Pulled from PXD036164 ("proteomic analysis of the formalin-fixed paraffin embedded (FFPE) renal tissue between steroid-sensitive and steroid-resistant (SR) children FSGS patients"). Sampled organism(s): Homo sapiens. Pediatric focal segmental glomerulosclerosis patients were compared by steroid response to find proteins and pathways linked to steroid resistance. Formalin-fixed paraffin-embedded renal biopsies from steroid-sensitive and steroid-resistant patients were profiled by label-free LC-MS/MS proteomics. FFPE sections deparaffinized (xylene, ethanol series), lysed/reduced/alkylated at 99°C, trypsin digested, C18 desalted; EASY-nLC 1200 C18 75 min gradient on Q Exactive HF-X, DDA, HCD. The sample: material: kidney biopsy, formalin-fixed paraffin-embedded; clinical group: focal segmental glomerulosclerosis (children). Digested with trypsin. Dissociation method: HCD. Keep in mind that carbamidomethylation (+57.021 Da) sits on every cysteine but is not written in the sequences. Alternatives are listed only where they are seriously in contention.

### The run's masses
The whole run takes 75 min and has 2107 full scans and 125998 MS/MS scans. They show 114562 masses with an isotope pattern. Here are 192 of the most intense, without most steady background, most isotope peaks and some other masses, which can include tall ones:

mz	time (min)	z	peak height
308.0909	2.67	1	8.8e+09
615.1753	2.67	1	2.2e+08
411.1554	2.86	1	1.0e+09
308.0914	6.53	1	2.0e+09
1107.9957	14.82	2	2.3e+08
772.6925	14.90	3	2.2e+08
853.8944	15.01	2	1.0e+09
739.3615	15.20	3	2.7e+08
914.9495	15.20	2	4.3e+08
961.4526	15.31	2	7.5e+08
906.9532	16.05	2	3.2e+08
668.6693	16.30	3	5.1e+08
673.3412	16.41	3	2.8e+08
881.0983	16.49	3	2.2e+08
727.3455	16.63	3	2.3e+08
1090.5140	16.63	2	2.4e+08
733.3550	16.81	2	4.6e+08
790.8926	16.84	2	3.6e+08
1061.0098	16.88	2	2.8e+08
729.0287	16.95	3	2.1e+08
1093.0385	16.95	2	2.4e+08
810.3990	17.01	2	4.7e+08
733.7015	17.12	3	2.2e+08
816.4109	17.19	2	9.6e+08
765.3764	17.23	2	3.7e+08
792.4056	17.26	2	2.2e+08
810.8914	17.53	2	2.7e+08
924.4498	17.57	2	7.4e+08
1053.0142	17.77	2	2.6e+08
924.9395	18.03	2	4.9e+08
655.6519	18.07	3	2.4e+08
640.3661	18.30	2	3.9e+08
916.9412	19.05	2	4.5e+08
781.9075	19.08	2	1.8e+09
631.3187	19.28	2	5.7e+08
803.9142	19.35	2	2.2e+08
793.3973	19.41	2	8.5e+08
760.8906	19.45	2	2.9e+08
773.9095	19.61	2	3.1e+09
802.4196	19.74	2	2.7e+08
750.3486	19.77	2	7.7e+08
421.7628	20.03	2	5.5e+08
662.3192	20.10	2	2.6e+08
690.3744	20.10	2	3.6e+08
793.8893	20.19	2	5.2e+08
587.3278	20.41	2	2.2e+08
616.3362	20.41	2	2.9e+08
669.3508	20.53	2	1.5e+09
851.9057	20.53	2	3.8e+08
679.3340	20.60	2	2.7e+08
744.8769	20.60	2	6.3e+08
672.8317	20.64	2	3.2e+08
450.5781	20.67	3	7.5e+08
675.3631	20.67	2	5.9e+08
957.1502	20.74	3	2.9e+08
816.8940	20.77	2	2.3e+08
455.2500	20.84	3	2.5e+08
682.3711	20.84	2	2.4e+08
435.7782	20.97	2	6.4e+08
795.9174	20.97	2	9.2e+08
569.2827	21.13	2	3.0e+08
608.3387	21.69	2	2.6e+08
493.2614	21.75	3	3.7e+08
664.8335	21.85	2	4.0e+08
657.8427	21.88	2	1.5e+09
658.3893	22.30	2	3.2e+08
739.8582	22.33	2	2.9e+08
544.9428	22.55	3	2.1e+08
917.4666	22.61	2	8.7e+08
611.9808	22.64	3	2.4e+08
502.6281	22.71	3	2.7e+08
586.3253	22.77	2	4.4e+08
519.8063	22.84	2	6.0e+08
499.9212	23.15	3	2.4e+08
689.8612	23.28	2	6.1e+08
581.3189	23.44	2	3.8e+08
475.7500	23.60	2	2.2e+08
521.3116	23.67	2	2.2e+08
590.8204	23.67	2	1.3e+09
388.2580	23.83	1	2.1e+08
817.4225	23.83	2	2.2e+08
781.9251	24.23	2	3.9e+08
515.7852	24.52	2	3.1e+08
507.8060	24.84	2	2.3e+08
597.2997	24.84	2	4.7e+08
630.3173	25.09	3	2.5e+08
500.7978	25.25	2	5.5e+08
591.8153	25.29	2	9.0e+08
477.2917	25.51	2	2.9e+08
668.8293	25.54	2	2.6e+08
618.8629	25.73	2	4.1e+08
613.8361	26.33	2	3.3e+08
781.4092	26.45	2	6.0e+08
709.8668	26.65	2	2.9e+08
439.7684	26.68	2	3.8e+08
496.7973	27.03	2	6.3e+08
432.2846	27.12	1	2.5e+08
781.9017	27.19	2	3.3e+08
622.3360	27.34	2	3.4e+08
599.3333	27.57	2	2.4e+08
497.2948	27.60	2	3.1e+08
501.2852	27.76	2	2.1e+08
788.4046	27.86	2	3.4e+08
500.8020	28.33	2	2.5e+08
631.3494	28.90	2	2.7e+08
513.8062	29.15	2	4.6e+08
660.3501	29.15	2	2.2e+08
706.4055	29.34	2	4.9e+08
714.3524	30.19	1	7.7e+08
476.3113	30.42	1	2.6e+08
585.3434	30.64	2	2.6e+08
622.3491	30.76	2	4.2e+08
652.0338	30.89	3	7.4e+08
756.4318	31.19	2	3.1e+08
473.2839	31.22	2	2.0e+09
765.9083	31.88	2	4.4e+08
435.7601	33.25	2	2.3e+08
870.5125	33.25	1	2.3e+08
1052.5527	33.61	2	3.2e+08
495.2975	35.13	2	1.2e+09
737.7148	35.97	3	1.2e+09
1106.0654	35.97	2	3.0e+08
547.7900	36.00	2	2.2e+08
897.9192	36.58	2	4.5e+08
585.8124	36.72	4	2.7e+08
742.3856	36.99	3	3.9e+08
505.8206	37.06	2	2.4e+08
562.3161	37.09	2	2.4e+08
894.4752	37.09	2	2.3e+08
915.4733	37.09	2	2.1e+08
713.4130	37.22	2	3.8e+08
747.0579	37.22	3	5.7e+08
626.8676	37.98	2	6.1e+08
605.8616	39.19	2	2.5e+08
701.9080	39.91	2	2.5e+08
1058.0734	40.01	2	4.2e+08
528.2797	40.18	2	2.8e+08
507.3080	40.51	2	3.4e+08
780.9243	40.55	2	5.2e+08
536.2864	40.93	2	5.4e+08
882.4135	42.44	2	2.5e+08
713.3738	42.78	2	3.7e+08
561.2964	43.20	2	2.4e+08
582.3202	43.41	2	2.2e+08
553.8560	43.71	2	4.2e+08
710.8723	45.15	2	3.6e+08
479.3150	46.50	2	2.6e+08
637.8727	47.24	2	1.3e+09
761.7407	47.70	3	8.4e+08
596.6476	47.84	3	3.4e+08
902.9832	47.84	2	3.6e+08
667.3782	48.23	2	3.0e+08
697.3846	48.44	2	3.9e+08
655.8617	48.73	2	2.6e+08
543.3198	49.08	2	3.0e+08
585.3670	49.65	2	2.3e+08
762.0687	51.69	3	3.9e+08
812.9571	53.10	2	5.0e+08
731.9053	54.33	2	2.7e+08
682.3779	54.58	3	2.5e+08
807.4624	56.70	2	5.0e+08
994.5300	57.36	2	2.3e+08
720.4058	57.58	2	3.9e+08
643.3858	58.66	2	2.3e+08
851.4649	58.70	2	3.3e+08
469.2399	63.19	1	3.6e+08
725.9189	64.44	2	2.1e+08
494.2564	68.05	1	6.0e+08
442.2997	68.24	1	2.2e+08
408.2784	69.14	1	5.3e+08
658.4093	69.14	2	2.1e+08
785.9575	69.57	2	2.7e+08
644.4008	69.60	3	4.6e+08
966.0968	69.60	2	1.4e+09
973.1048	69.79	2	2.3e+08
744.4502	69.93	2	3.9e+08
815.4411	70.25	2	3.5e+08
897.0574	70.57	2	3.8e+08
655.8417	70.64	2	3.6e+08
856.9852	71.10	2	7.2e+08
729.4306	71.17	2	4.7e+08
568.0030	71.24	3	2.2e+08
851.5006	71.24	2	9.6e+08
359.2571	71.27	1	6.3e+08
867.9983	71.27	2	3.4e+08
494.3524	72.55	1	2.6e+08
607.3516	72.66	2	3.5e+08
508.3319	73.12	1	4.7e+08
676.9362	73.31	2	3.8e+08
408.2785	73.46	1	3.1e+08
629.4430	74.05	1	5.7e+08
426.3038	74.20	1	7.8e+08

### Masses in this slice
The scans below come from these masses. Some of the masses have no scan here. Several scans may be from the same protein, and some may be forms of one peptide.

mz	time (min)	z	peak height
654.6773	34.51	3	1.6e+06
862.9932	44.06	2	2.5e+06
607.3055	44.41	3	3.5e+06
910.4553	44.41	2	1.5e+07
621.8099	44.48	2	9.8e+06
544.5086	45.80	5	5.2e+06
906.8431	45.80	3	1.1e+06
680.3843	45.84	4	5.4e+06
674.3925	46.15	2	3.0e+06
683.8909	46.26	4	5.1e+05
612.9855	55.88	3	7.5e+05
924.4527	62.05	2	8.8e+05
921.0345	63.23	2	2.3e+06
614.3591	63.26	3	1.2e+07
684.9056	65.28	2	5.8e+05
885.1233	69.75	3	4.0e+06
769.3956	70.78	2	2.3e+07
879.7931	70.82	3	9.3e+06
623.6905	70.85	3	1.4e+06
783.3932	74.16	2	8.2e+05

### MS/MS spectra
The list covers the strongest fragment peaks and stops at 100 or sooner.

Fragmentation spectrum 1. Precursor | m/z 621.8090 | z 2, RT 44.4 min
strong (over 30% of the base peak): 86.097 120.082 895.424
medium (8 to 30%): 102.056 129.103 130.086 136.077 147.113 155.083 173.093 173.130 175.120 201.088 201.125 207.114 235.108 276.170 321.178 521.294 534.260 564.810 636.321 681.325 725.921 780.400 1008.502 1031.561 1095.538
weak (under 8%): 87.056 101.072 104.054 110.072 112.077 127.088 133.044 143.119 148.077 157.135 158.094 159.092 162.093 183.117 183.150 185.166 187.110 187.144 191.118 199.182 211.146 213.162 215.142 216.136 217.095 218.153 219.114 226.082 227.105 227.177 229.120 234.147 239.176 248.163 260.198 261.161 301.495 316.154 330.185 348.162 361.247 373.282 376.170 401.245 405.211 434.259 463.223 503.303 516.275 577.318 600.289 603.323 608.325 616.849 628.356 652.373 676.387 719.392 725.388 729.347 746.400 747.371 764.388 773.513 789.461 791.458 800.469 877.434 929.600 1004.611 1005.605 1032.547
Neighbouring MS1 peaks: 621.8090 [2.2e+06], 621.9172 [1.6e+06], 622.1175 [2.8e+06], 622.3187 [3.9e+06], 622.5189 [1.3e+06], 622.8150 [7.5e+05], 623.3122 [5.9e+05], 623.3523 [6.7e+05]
Peak annotations: imm L/I (86.097), imm F (120.082), y(7) (895.424), y(5) (681.325), imm E (102.056), a(2) (207.114), y(6) (780.400), b(2) (235.108), y(8) (1008.502), y(1) (175.120), y(9) (1095.538), int. SI (201.125), int. SI-CO (173.130), y(2) (276.170), y(4) (534.260), int. SID (316.154), int. ID (229.120), b(4) (463.223), y(3) (405.211), b(3)-H2O (330.185), b(2)-H2O (217.095), y(1)-NH3 (158.094)
Putative peptide: FSIDVFEETR [99%]
Protein: Homogentisate 1,2-dioxygenase (HGD, Q93099)

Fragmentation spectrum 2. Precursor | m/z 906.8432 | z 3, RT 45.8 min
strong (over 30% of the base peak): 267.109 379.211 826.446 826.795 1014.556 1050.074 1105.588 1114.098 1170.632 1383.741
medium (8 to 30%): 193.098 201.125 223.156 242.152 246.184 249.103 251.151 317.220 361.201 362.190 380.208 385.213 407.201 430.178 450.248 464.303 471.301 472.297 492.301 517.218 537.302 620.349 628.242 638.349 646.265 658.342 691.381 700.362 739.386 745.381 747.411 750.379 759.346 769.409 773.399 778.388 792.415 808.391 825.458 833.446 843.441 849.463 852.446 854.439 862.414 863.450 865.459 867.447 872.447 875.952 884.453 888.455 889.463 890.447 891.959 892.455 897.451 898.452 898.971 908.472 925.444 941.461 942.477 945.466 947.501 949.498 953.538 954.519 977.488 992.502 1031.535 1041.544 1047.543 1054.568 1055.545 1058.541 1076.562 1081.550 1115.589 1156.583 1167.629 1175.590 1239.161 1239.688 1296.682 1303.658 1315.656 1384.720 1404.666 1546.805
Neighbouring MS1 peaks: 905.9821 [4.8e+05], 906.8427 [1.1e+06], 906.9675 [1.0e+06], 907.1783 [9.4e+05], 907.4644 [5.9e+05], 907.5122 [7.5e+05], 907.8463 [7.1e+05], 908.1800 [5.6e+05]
Peak annotations: b(3) (379.211), y(17) 2+ (1014.556), y(19) 2+ (1114.098), y(19)-NH3 2+ (1105.588), y(18) 2+ (1050.074), y(20) 2+ (1170.632), b(4) (492.301), b(3)-H2O (361.201), b(16) 2+ (953.538), b(6) (691.381), b(5) (620.349), y(21) 2+ (1239.161), y(9) (1047.543), b(2) (242.152), y(6) (700.362), b(11) (1303.658), int. HIQA (450.248), y(5) (537.302), y(18)-NH3 2+ (1041.544), y(2) (246.184), y(3) (317.220)
Putative peptide: LQHIQAPLSWELVRPHIYGYAVK [99%]
Protein: Thiol S-methyltransferase TMT1A (TMT1A, Q9H8H3)

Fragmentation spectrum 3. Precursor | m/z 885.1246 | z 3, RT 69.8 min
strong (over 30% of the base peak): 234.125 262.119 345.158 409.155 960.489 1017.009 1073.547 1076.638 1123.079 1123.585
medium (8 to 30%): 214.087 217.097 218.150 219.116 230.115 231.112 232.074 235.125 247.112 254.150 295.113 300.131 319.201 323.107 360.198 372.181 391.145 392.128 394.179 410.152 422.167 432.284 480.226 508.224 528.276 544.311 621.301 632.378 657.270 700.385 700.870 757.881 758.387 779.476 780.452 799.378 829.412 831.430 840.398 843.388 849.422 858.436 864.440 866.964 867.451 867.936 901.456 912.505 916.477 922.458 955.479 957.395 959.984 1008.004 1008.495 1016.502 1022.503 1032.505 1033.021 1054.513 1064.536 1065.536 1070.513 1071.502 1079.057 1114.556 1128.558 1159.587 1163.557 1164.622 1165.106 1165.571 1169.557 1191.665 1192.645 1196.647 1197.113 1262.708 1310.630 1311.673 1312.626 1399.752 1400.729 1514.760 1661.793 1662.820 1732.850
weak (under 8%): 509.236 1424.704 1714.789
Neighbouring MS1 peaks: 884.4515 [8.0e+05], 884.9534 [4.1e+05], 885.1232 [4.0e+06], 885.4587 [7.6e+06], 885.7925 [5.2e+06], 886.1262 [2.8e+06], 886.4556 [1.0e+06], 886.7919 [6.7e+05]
Peak annotations: b(3) (409.155), y(10) (1076.638), a(2) (234.125), y(20) 2+ (1073.547), y(19) 2+ (1017.009), y(21) 2+ M+1 (1123.585), b(2) (262.119), b(3)-CH4SO (345.158), y(21) 2+ (1123.079), y(18) 2+ M+1 (960.489), y(3) (319.201), y(4) (432.284), y(11) (1191.665), b(4) (508.224), y(12) (1262.708), int. M[Oxidation]V-CO (219.116), y(16) 2+ (866.964), y(18) 2+ (959.984), b(3)-NH3 (392.128), y(13) (1399.752), y(14) (1514.760), y(7) (779.476), int. M[Oxidation]V (247.112), y(13) 2+ (700.385), y(2) (218.150), y(15) 2+ (831.430), int. M[Oxidation]VI (360.198), int. FM[Oxidation] (295.113), y(17) 2+ (916.477), b(7)-CH4SO (758.387), int. FM[Oxidation]V (394.179), b(3)-H2O (391.145), a(2) M+1 (235.125), y(19)-NH3 2+ (1008.495), y(16)-NH3 2+ (858.436), b(5) (621.301), a(4) (480.226), y(14) 2+ (757.881), y(19)-H2O 2+ (1008.004)
Putative peptide: NFM[Oxidation]VINSVAFDHADPSIFTVLTAK [99%]
Protein: Homogentisate 1,2-dioxygenase (HGD, Q93099)

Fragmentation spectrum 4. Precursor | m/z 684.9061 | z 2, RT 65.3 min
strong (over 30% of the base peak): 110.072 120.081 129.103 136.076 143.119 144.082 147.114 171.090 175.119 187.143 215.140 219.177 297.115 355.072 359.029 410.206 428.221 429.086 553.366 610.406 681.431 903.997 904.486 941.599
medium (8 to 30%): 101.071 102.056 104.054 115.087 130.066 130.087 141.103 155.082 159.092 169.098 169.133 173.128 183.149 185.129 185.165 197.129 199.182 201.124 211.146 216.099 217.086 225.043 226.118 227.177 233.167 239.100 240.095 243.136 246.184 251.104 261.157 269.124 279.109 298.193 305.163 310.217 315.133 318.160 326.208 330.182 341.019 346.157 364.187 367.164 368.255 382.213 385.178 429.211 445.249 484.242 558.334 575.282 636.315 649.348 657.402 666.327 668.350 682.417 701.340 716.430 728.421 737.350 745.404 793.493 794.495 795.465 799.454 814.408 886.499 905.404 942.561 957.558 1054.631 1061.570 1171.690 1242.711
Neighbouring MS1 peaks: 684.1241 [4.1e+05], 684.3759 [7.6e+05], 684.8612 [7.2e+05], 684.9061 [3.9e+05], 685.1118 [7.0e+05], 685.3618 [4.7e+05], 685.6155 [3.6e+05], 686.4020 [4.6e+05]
Peak annotations: imm F (120.081), b(3)-H2O (297.115), b(4)-H2O (410.206), y(7) (681.431), y(1)-H2O (129.103), y(9) (941.599), y(1) (147.114), y(6) (610.406), b(4) (428.221), y(5) (553.366), b(5) (575.282), b(3) (315.133), y(1)-NH3 (130.087), imm Q (101.071), int. PLV (310.217), y(2) (246.184), int. AGP (226.118)
Putative peptide: [Formyl]-QGTIFLAGPPLVK [90%]
Protein: Methylcrotonoyl-CoA carboxylase beta chain, mitochondrial (MCCC2, Q9HCC0)

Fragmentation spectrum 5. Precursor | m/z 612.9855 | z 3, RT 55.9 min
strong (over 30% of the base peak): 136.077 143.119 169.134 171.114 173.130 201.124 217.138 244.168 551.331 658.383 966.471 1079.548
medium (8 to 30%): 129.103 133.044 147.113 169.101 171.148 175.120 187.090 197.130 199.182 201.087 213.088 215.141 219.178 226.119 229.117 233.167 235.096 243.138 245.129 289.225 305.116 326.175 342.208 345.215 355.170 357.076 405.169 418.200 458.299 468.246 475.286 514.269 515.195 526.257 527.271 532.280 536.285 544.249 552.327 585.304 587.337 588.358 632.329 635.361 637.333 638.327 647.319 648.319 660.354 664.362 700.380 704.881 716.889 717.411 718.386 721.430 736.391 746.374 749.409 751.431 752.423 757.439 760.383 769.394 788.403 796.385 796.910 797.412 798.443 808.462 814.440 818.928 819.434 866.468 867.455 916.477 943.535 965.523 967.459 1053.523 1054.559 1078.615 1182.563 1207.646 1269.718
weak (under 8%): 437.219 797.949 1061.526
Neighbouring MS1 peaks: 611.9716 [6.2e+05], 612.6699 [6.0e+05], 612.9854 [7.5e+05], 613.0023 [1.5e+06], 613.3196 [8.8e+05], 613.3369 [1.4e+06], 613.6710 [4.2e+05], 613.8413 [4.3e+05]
Peak annotations: imm Y (136.077), a(2) (217.138), y(12) 2+ (716.889), y(1)-H2O (129.103), y(7) (866.468), y(1) (147.113), imm C(cam) (133.044), y(8) (965.523), y(2) (289.225), y(4) (475.286), y(6) (751.431), y(10) (1207.646), y(9) (1078.615), b(2) (245.129), y(13) 2+ M+1 (797.412), y(13)-NH3 2+ (788.403), y(13) 2+ (796.910), b(3) (405.169)
Putative peptide: LMCPQEIVDYIADK[Methyl]K [40%]
Protein: Acyl carrier protein, mitochondrial (NDUFAB1, O14561), if the peptide is right

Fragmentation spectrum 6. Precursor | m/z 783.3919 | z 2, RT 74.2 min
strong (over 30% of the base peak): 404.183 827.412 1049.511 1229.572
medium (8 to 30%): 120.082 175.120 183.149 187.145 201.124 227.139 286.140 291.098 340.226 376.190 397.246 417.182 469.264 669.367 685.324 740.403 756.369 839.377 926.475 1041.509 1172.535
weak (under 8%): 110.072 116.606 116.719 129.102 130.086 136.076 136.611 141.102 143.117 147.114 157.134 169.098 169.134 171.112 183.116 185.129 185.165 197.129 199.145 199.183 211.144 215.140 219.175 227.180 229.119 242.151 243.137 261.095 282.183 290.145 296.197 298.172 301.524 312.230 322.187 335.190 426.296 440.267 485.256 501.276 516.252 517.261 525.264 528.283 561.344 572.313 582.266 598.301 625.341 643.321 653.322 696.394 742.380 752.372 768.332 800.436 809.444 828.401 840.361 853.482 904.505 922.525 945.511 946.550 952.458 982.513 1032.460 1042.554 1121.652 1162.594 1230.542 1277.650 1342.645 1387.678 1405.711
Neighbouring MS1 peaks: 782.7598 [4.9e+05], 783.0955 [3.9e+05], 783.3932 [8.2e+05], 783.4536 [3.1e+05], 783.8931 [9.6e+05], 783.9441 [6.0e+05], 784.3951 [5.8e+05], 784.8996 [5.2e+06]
Peak annotations: y(8) (1049.511), b(3) (404.183), y(1) (175.120), imm F (120.082), b(2) (291.098), a(3) (376.190), y(6) (839.377), int. PIA (282.183), y(9) (1162.594), y(8)-NH3 (1032.460), imm Y (136.076), y(2) (290.145), y(7) (952.458), y(5) (768.332), y(8) 2+ (525.264), y(11)-NH3 (1405.711), y(8)-H2O 2+ (516.252), b(4) (517.261)
Putative peptide: [Formyl]-DFLIPIAWYEDR [85%]
Protein: Homogentisate 1,2-dioxygenase (HGD, Q93099)

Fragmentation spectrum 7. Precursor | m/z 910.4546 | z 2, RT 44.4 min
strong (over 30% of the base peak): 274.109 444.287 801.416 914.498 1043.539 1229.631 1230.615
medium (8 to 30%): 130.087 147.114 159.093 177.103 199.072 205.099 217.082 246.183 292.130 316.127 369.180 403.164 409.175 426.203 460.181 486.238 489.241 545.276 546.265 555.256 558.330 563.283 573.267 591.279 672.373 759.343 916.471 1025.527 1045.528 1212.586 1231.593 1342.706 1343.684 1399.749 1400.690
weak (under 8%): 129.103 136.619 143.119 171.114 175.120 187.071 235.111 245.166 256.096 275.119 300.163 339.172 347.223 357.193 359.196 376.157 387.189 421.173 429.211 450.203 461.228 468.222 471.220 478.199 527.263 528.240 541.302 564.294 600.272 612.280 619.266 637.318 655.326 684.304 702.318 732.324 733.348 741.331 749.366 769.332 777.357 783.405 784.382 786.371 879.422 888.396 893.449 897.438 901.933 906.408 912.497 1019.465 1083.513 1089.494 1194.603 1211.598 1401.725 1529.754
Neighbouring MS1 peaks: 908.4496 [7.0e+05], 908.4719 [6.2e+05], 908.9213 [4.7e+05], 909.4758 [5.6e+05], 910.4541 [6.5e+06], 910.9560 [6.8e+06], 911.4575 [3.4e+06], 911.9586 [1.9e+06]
Peak annotations: y(10) (1229.631), y(9) (1043.539), y(4) (444.287), y(8) (914.498), y(7) (801.416), a(2) (177.103), y(6) (672.373), b(6)-H2O (573.267), y(12) (1399.749), imm W (159.093), b(2) (205.099), y(5) (558.330), a(6) (563.283), int. SE (217.082), b(3) (292.130), y(9)-H2O (1025.527), y(1) (147.114), b(4)-H2O (403.164), y(11) (1342.706), b(5)-H2O (460.181), int. EGLW (486.238), b(7)-H2O (759.343), int. SE-H2O (199.072), y(10)-NH3 (1212.586), y(2) (246.183), b(6) (591.279), y(1)-NH3 (130.087), y(1)-H2O (129.103), int. SEGL (387.189), y(3) (347.223), int. GLW (357.193), b(8) (906.408), int. IENN (471.220), y(7)-H2O (783.405), a(7) (749.366), y(7)-NH3 (784.382), a(5) (450.203), precursor-NH3 2+ (901.933), b(7) (777.357), int. GL-CO (143.119), b(8)-H2O (888.396), b(4) (421.173), int. EG (187.071), int. GL (171.114), y(5)-NH3 (541.302), y(10)-H2O (1211.598), b(5) (478.199), int. FS (235.111)
Putative peptide: GFSEGLWEIENNPTVK [99%]
Protein: Hepatoma-derived growth factor (HDGF, P51858)

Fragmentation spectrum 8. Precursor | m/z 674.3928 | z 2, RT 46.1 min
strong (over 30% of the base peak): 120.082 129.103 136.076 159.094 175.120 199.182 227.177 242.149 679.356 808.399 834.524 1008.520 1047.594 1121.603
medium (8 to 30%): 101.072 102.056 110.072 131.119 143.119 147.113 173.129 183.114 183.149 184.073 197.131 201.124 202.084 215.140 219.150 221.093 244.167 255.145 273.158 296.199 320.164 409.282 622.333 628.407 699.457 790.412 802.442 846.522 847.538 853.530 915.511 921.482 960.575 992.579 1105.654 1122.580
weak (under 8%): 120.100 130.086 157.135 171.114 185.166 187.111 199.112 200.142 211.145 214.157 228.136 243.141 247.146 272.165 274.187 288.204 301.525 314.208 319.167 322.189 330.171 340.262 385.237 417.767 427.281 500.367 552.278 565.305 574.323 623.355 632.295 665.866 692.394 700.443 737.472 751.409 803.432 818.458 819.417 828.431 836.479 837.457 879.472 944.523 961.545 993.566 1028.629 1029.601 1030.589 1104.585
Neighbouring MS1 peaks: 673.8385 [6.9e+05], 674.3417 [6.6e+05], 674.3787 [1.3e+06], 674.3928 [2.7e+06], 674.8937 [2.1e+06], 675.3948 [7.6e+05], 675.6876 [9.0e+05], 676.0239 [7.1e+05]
Peak annotations: a(2) (199.182), b(2) (227.177), y(9) (1008.520), y(6) (679.356), y(7) (808.399), y(10) (1121.603), y(1) (175.120), imm Y (136.076), y(8) (921.482), int. ILS-H2O (296.199), b(4)-H2O (409.282), y(5) (622.333), imm E (102.056), b(3) (340.262), y(4) (565.305), y(2) (288.204), int. ILS (314.208), y(10)-NH3 (1104.585)
Putative peptide: LILSLEGGYNLR [99%]
Protein: Protein deacetylase HDAC6 (HDAC6, Q9UBN7)

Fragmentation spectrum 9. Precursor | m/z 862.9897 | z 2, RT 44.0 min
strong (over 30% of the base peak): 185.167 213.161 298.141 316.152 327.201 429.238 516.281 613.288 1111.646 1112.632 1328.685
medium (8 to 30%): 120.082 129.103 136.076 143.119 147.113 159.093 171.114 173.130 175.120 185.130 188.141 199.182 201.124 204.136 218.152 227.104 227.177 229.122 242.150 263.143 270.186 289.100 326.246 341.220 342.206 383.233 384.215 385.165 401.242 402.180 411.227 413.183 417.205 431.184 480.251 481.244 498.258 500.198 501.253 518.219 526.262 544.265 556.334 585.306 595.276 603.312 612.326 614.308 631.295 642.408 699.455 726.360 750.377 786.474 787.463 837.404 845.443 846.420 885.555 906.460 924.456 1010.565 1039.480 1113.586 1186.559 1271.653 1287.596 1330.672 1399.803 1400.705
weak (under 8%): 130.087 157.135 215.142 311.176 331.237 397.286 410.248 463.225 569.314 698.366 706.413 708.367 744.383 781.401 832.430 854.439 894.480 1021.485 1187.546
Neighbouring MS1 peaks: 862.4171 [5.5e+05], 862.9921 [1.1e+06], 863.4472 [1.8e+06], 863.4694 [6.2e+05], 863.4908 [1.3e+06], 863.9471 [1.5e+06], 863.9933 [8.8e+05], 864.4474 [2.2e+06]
Peak annotations: y(11) (1111.646), int. EVS (316.152), int. EVS-H2O (298.141), b(2) (213.161), a(2) (185.167), y(13) (1328.685), y(8) (786.474), b(3) (326.246), y(1)-H2O (129.103), y(1) (147.113), y(7) (699.455), y(2)-NH3 (201.124), y(11) 2+ (556.334), int. LAGC (402.180), y(9) (885.555), y(12) (1271.653), int. VLAG (341.220), y(2) (218.152), int. LAG (242.150), int. AGC (289.100), y(6) (642.408), y(1)-NH3 (130.087), y(3) (331.237), b(4) (397.286)
Putative peptide: IVLAGCPEVSGPTLLAK [99%]
Protein: Trans-3-hydroxy-L-proline dehydratase (L3HYPDH, Q96EM0)

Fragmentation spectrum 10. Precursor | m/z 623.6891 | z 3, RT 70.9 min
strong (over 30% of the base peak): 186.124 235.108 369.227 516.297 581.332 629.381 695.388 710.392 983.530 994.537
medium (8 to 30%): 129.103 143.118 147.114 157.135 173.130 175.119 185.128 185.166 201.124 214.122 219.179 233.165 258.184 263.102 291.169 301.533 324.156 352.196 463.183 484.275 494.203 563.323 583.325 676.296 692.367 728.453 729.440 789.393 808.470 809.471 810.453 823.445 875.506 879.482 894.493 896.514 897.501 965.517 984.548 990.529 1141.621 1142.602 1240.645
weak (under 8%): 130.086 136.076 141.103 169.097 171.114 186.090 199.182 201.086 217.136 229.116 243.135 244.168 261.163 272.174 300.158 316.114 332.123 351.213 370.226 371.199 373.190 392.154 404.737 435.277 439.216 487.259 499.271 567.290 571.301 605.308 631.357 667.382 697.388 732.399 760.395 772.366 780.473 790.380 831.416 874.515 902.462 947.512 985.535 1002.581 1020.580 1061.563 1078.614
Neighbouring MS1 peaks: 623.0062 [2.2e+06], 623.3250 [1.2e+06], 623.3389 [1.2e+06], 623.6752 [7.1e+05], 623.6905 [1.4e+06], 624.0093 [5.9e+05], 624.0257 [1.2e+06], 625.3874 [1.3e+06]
Peak annotations: b(10) (994.537), y(5) (629.381), b(7) (695.388), y(4) (516.297), y(3) (369.227), y(6) (728.453), b(11) (1141.621), y(1) (175.119), b(8) (808.470), y(7) (875.506), b(12) (1240.645), y(3)-NH3 (352.196), y(8) (990.529), a(8) (780.473), b(3) (371.199), int. IAD (300.158), y(4)-NH3 (499.271), y(9) (1061.563), b(11) 2+ (571.301), b(8) 2+ (404.737), y(8)-NH3 2+ (487.259), y(2) (272.174), y(3)-H2O (351.213)
Putative peptide: [Formyl]-SVRPGVAIADFVIFPPR [55%]; alternatively S[Formyl]VRPGVAIADFVIFPPR [5%]
Protein: Homogentisate 1,2-dioxygenase (HGD, Q93099), if the peptide is right

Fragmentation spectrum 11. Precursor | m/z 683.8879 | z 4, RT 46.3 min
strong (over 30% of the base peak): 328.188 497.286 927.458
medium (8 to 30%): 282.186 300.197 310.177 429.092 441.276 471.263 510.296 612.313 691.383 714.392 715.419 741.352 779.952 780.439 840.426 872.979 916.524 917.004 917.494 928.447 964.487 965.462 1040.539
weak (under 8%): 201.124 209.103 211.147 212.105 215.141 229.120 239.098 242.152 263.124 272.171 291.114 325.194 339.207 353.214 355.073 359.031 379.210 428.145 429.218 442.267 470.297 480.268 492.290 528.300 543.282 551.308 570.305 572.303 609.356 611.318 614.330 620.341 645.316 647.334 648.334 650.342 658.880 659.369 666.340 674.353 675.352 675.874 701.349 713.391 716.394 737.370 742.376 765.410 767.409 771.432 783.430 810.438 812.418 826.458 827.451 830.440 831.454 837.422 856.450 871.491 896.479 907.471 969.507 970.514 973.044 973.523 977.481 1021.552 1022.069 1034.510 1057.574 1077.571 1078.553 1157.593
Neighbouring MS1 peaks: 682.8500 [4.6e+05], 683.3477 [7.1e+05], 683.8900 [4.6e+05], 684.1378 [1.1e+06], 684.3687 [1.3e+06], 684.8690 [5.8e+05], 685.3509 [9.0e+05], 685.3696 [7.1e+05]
Peak annotations: none
Putative peptide: none found

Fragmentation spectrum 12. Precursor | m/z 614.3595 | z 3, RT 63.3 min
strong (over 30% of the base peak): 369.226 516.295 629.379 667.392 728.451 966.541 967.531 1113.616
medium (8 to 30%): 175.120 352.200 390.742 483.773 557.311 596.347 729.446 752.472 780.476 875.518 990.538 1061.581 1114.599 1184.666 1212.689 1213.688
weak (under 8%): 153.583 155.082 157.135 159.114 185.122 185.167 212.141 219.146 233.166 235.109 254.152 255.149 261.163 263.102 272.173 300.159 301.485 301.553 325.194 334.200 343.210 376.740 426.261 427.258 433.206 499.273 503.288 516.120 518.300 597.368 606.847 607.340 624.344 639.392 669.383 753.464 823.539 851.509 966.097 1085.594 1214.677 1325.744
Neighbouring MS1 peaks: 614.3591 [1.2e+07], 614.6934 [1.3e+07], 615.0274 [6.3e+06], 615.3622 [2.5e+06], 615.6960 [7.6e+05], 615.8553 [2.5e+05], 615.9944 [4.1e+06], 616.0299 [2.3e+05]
Peak annotations: y(5) (629.379), y(4) (516.295), b(10) (966.541), y(3) (369.226), b(7) (667.392), y(6) (728.451), b(11) (1113.616), b(8) (780.476), b(8) 2+ (390.742), y(1) (175.120), y(3)-NH3 (352.200), y(8) (990.538), b(12) M+1 (1213.688), b(12) (1212.689), y(7) (875.518), b(6) (596.347), b(11) 2+ (557.311), y(9) (1061.581), b(10) 2+ (483.773), b(7) 2+ (334.200), b(3) (343.210), b(9) (851.509), int. IF-CO (233.166), b(9) 2+ (426.261), int. IAD (300.159), y(2) (272.173), int. DF-CO (235.109), a(2) (159.114), y(4)-NH3 (499.273), int. PGV (254.152), int. DF (263.102), b(12) 2+ (606.847), int. IF (261.163), int. PG (155.082), y(2)-NH3 (255.149)
Putative peptide: SVRPGVAIADFVIFPPR [99%]
Protein: Homogentisate 1,2-dioxygenase (HGD, Q93099)

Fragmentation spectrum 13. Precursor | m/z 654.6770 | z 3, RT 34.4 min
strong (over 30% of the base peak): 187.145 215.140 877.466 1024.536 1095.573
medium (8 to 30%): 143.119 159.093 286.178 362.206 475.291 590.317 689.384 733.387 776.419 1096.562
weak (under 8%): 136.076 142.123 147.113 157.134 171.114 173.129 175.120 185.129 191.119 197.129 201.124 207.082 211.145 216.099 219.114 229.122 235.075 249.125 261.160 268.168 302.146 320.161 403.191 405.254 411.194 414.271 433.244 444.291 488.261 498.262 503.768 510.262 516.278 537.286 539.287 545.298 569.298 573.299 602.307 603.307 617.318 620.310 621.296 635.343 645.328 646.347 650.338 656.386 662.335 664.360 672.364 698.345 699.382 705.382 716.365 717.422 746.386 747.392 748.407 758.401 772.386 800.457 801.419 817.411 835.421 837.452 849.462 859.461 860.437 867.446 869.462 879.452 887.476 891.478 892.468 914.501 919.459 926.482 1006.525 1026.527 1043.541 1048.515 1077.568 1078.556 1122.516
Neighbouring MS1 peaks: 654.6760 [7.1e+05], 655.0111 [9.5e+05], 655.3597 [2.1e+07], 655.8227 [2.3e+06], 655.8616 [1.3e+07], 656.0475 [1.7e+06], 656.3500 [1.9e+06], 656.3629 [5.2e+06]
Peak annotations: imm W (159.093), b(7) (733.387), b(9) (1048.515), y(7) (801.419), y(1) (147.113), b(8) (919.459), y(8) (914.501), y(6) (672.364), a(8) (891.478), b(6) (620.310), b(7)-NH3 (716.365), b(6)-NH3 2+ (302.146), y(9) (1043.541), y(9)-NH3 (1026.527)
Putative peptide: K[Methyl]GFSEGLWEIENNPTVK [40%]
Protein: Hepatoma-derived growth factor (HDGF, P51858), if the peptide is right

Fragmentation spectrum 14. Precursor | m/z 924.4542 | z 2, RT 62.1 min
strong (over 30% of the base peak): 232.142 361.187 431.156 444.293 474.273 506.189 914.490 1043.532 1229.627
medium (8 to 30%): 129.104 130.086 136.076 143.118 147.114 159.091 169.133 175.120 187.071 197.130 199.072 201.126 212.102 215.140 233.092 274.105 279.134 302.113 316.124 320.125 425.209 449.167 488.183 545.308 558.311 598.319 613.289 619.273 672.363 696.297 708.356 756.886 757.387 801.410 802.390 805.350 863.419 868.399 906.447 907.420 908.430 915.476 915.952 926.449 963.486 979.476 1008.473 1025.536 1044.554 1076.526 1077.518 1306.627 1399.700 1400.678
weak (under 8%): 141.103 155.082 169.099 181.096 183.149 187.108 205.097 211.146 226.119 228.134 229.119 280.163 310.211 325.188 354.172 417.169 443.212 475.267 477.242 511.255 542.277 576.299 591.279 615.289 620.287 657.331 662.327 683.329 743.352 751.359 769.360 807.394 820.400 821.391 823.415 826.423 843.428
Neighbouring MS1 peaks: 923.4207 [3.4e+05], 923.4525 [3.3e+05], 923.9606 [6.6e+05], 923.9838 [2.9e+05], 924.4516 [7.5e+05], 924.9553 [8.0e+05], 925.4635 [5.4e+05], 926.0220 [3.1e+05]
Against scan 7, this peptide measures about 28.00 Da heavier. Recurring here: that scan's y(1), y(6), y(7), y(8), y(9) and y(10). Shifted by that mass: that scan's b(2) to 233.092, b(3) to 320.125, b(4) to 449.167, b(5) to 506.189, b(6) to 619.273.
Peak annotations: b(5) (506.189), y(10) (1229.627), y(9) (1043.532), y(8) (914.490), b(4)-H2O (431.156), b(3)-H2O (302.113), y(7) (801.410), b(6) (619.273), b(4) (449.167), y(1) (147.114), y(1)-H2O (129.104), y(6) (672.363), int. SEG (274.105), b(7) (805.350), b(3) (320.125), imm W (159.091), b(5)-H2O (488.183), y(12) (1399.700), b(2) (233.092), y(1)-NH3 (130.086), y(9)-H2O (1025.536), a(6) (591.279), a(2) (205.097)
Putative peptide: [Formyl]-GFSEGLWEIENNPTVK [85%]
Protein: Hepatoma-derived growth factor (HDGF, P51858)

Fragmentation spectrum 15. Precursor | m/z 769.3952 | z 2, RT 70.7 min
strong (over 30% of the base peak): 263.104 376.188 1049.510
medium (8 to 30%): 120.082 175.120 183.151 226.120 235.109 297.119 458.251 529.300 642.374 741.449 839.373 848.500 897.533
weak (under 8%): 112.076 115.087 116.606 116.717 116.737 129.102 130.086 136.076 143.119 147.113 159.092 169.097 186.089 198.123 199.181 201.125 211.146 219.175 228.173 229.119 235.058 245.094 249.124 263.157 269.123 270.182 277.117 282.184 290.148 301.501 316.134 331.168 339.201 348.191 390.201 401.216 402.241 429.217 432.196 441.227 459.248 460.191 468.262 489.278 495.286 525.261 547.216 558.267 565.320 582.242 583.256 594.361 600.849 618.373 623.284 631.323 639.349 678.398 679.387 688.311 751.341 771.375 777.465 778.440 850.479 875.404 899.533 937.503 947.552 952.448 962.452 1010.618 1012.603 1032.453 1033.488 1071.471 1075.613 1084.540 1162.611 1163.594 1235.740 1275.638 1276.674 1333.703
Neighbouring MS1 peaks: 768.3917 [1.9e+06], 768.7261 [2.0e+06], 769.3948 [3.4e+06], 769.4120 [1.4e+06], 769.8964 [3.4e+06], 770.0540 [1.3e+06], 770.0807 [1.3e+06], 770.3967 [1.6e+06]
Compared with scan 6, this peptide measures about 27.99 Da lighter. Shared peaks include scan 6's y(1), y(2), y(6), y(8) and y(8) 2+. Shifted by that mass: scan 6's b(2) to 263.104, b(3) to 376.188, b(4) to 489.278.
Peak annotations: y(8) (1049.510), b(2) (263.104), b(3) (376.188), a(2) (235.109), y(1) (175.120), y(6) (839.373), imm F (120.082), int. IP-CO (183.151), imm Y (136.076), int. PIA (282.184), y(8) 2+ (525.261), int. IP (211.146), y(2) (290.148), a(3) (348.191), b(2)-H2O (245.094), int. PIAW (468.262), imm W (159.092), int. PIAWY (631.323), b(4) (489.278)
Putative peptide: DFLIPIAWYEDR [99%]
Protein: Homogentisate 1,2-dioxygenase (HGD, Q93099)

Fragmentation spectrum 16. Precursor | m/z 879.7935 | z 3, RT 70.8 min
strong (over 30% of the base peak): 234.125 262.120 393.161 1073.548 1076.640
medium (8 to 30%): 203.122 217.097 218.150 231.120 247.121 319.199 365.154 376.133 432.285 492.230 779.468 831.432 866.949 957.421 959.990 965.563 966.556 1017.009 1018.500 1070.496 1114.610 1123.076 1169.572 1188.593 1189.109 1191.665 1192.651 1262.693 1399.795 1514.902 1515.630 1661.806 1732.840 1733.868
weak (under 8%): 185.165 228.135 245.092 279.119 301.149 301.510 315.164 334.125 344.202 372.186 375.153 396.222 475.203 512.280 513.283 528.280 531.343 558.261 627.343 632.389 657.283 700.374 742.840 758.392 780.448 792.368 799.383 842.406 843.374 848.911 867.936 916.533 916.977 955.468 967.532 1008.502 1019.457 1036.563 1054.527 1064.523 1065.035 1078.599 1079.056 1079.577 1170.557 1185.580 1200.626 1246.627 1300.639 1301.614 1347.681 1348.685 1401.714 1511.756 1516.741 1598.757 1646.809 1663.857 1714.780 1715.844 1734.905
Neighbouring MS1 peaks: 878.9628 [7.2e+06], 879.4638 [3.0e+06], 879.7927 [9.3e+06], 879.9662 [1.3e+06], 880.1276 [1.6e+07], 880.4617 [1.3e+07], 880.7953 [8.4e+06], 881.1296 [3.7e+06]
Against scan 3, this peptide measures about 15.99 Da lighter. Shared peaks include scan 3's y(12), y(13) 2+, y(15) 2+, y(16) 2+, y(18) 2+, y(19) 2+, y(20) 2+ and y(21) 2+. Moved by the same mass: that scan's b(3) to 393.161, b(4) to 492.230.
Peak annotations: a(2) (234.125), b(3) (393.161), b(2) (262.120), y(10) (1076.640), y(20) 2+ (1073.548), y(19) 2+ (1017.009), y(3) (319.199), y(4) (432.285), y(21) 2+ (1123.076), b(4) (492.230), y(12) (1262.693), y(11) (1191.665), y(2) (218.150), y(18) 2+ (959.990), y(16) 2+ (866.949), b(3)-NH3 (376.133), y(7) (779.468), y(15) 2+ (831.432), int. FM (279.119), y(13) 2+ (700.374), y(20)-NH3 2+ (1065.035), y(6) (632.389), y(5) (531.343), y(19)-NH3 2+ (1008.502), int. NSVA (372.186), b(3)-H2O (375.153), b(4)-NH3 (475.203), int. NSV (301.149), y(16)-NH3 (1715.844), b(2)-NH3 (245.092), int. MVI (344.202), int. IN (228.135)
Putative peptide: NFMVINSVAFDHADPSIFTVLTAK [99%]
Protein: Homogentisate 1,2-dioxygenase (HGD, Q93099)

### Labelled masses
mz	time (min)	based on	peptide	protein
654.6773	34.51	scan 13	K[Methyl]GFSEGLWEIENNPTVK (only a guess)	HDGF, if the peptide is right
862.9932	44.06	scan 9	IVLAGCPEVSGPTLLAK	L3HYPDH
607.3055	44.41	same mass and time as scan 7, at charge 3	GFSEGLWEIENNPTVK	HDGF
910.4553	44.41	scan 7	GFSEGLWEIENNPTVK	HDGF
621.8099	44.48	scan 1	FSIDVFEETR	HGD
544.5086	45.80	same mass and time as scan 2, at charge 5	LQHIQAPLSWELVRPHIYGYAVK	TMT1A
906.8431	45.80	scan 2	LQHIQAPLSWELVRPHIYGYAVK	TMT1A
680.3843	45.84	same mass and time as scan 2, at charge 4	LQHIQAPLSWELVRPHIYGYAVK	TMT1A
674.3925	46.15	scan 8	LILSLEGGYNLR	HDAC6
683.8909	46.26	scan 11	unlabelled	-
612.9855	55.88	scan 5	LMCPQEIVDYIADK[Methyl]K (only a guess)	NDUFAB1, if the peptide is right
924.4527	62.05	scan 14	[Formyl]-GFSEGLWEIENNPTVK	HDGF
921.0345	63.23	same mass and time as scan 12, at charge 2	SVRPGVAIADFVIFPPR	HGD
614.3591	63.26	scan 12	SVRPGVAIADFVIFPPR	HGD
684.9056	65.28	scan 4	[Formyl]-QGTIFLAGPPLVK	MCCC2
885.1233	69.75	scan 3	NFM[Oxidation]VINSVAFDHADPSIFTVLTAK	HGD
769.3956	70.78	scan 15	DFLIPIAWYEDR	HGD
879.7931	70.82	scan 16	NFMVINSVAFDHADPSIFTVLTAK	HGD
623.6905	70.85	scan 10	[Formyl]-SVRPGVAIADFVIFPPR (uncertain)	HGD, if the peptide is right
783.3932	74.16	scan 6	[Formyl]-DFLIPIAWYEDR	HGD

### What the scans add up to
- Scans 1, 3, 6, 12, 15 and 16: 4 peptides of Homogentisate 1,2-dioxygenase (HGD, Q93099). These scans cover residues 188-197, 226-237 and 281-321 of its 445 residues. Scan 10 may belong here too.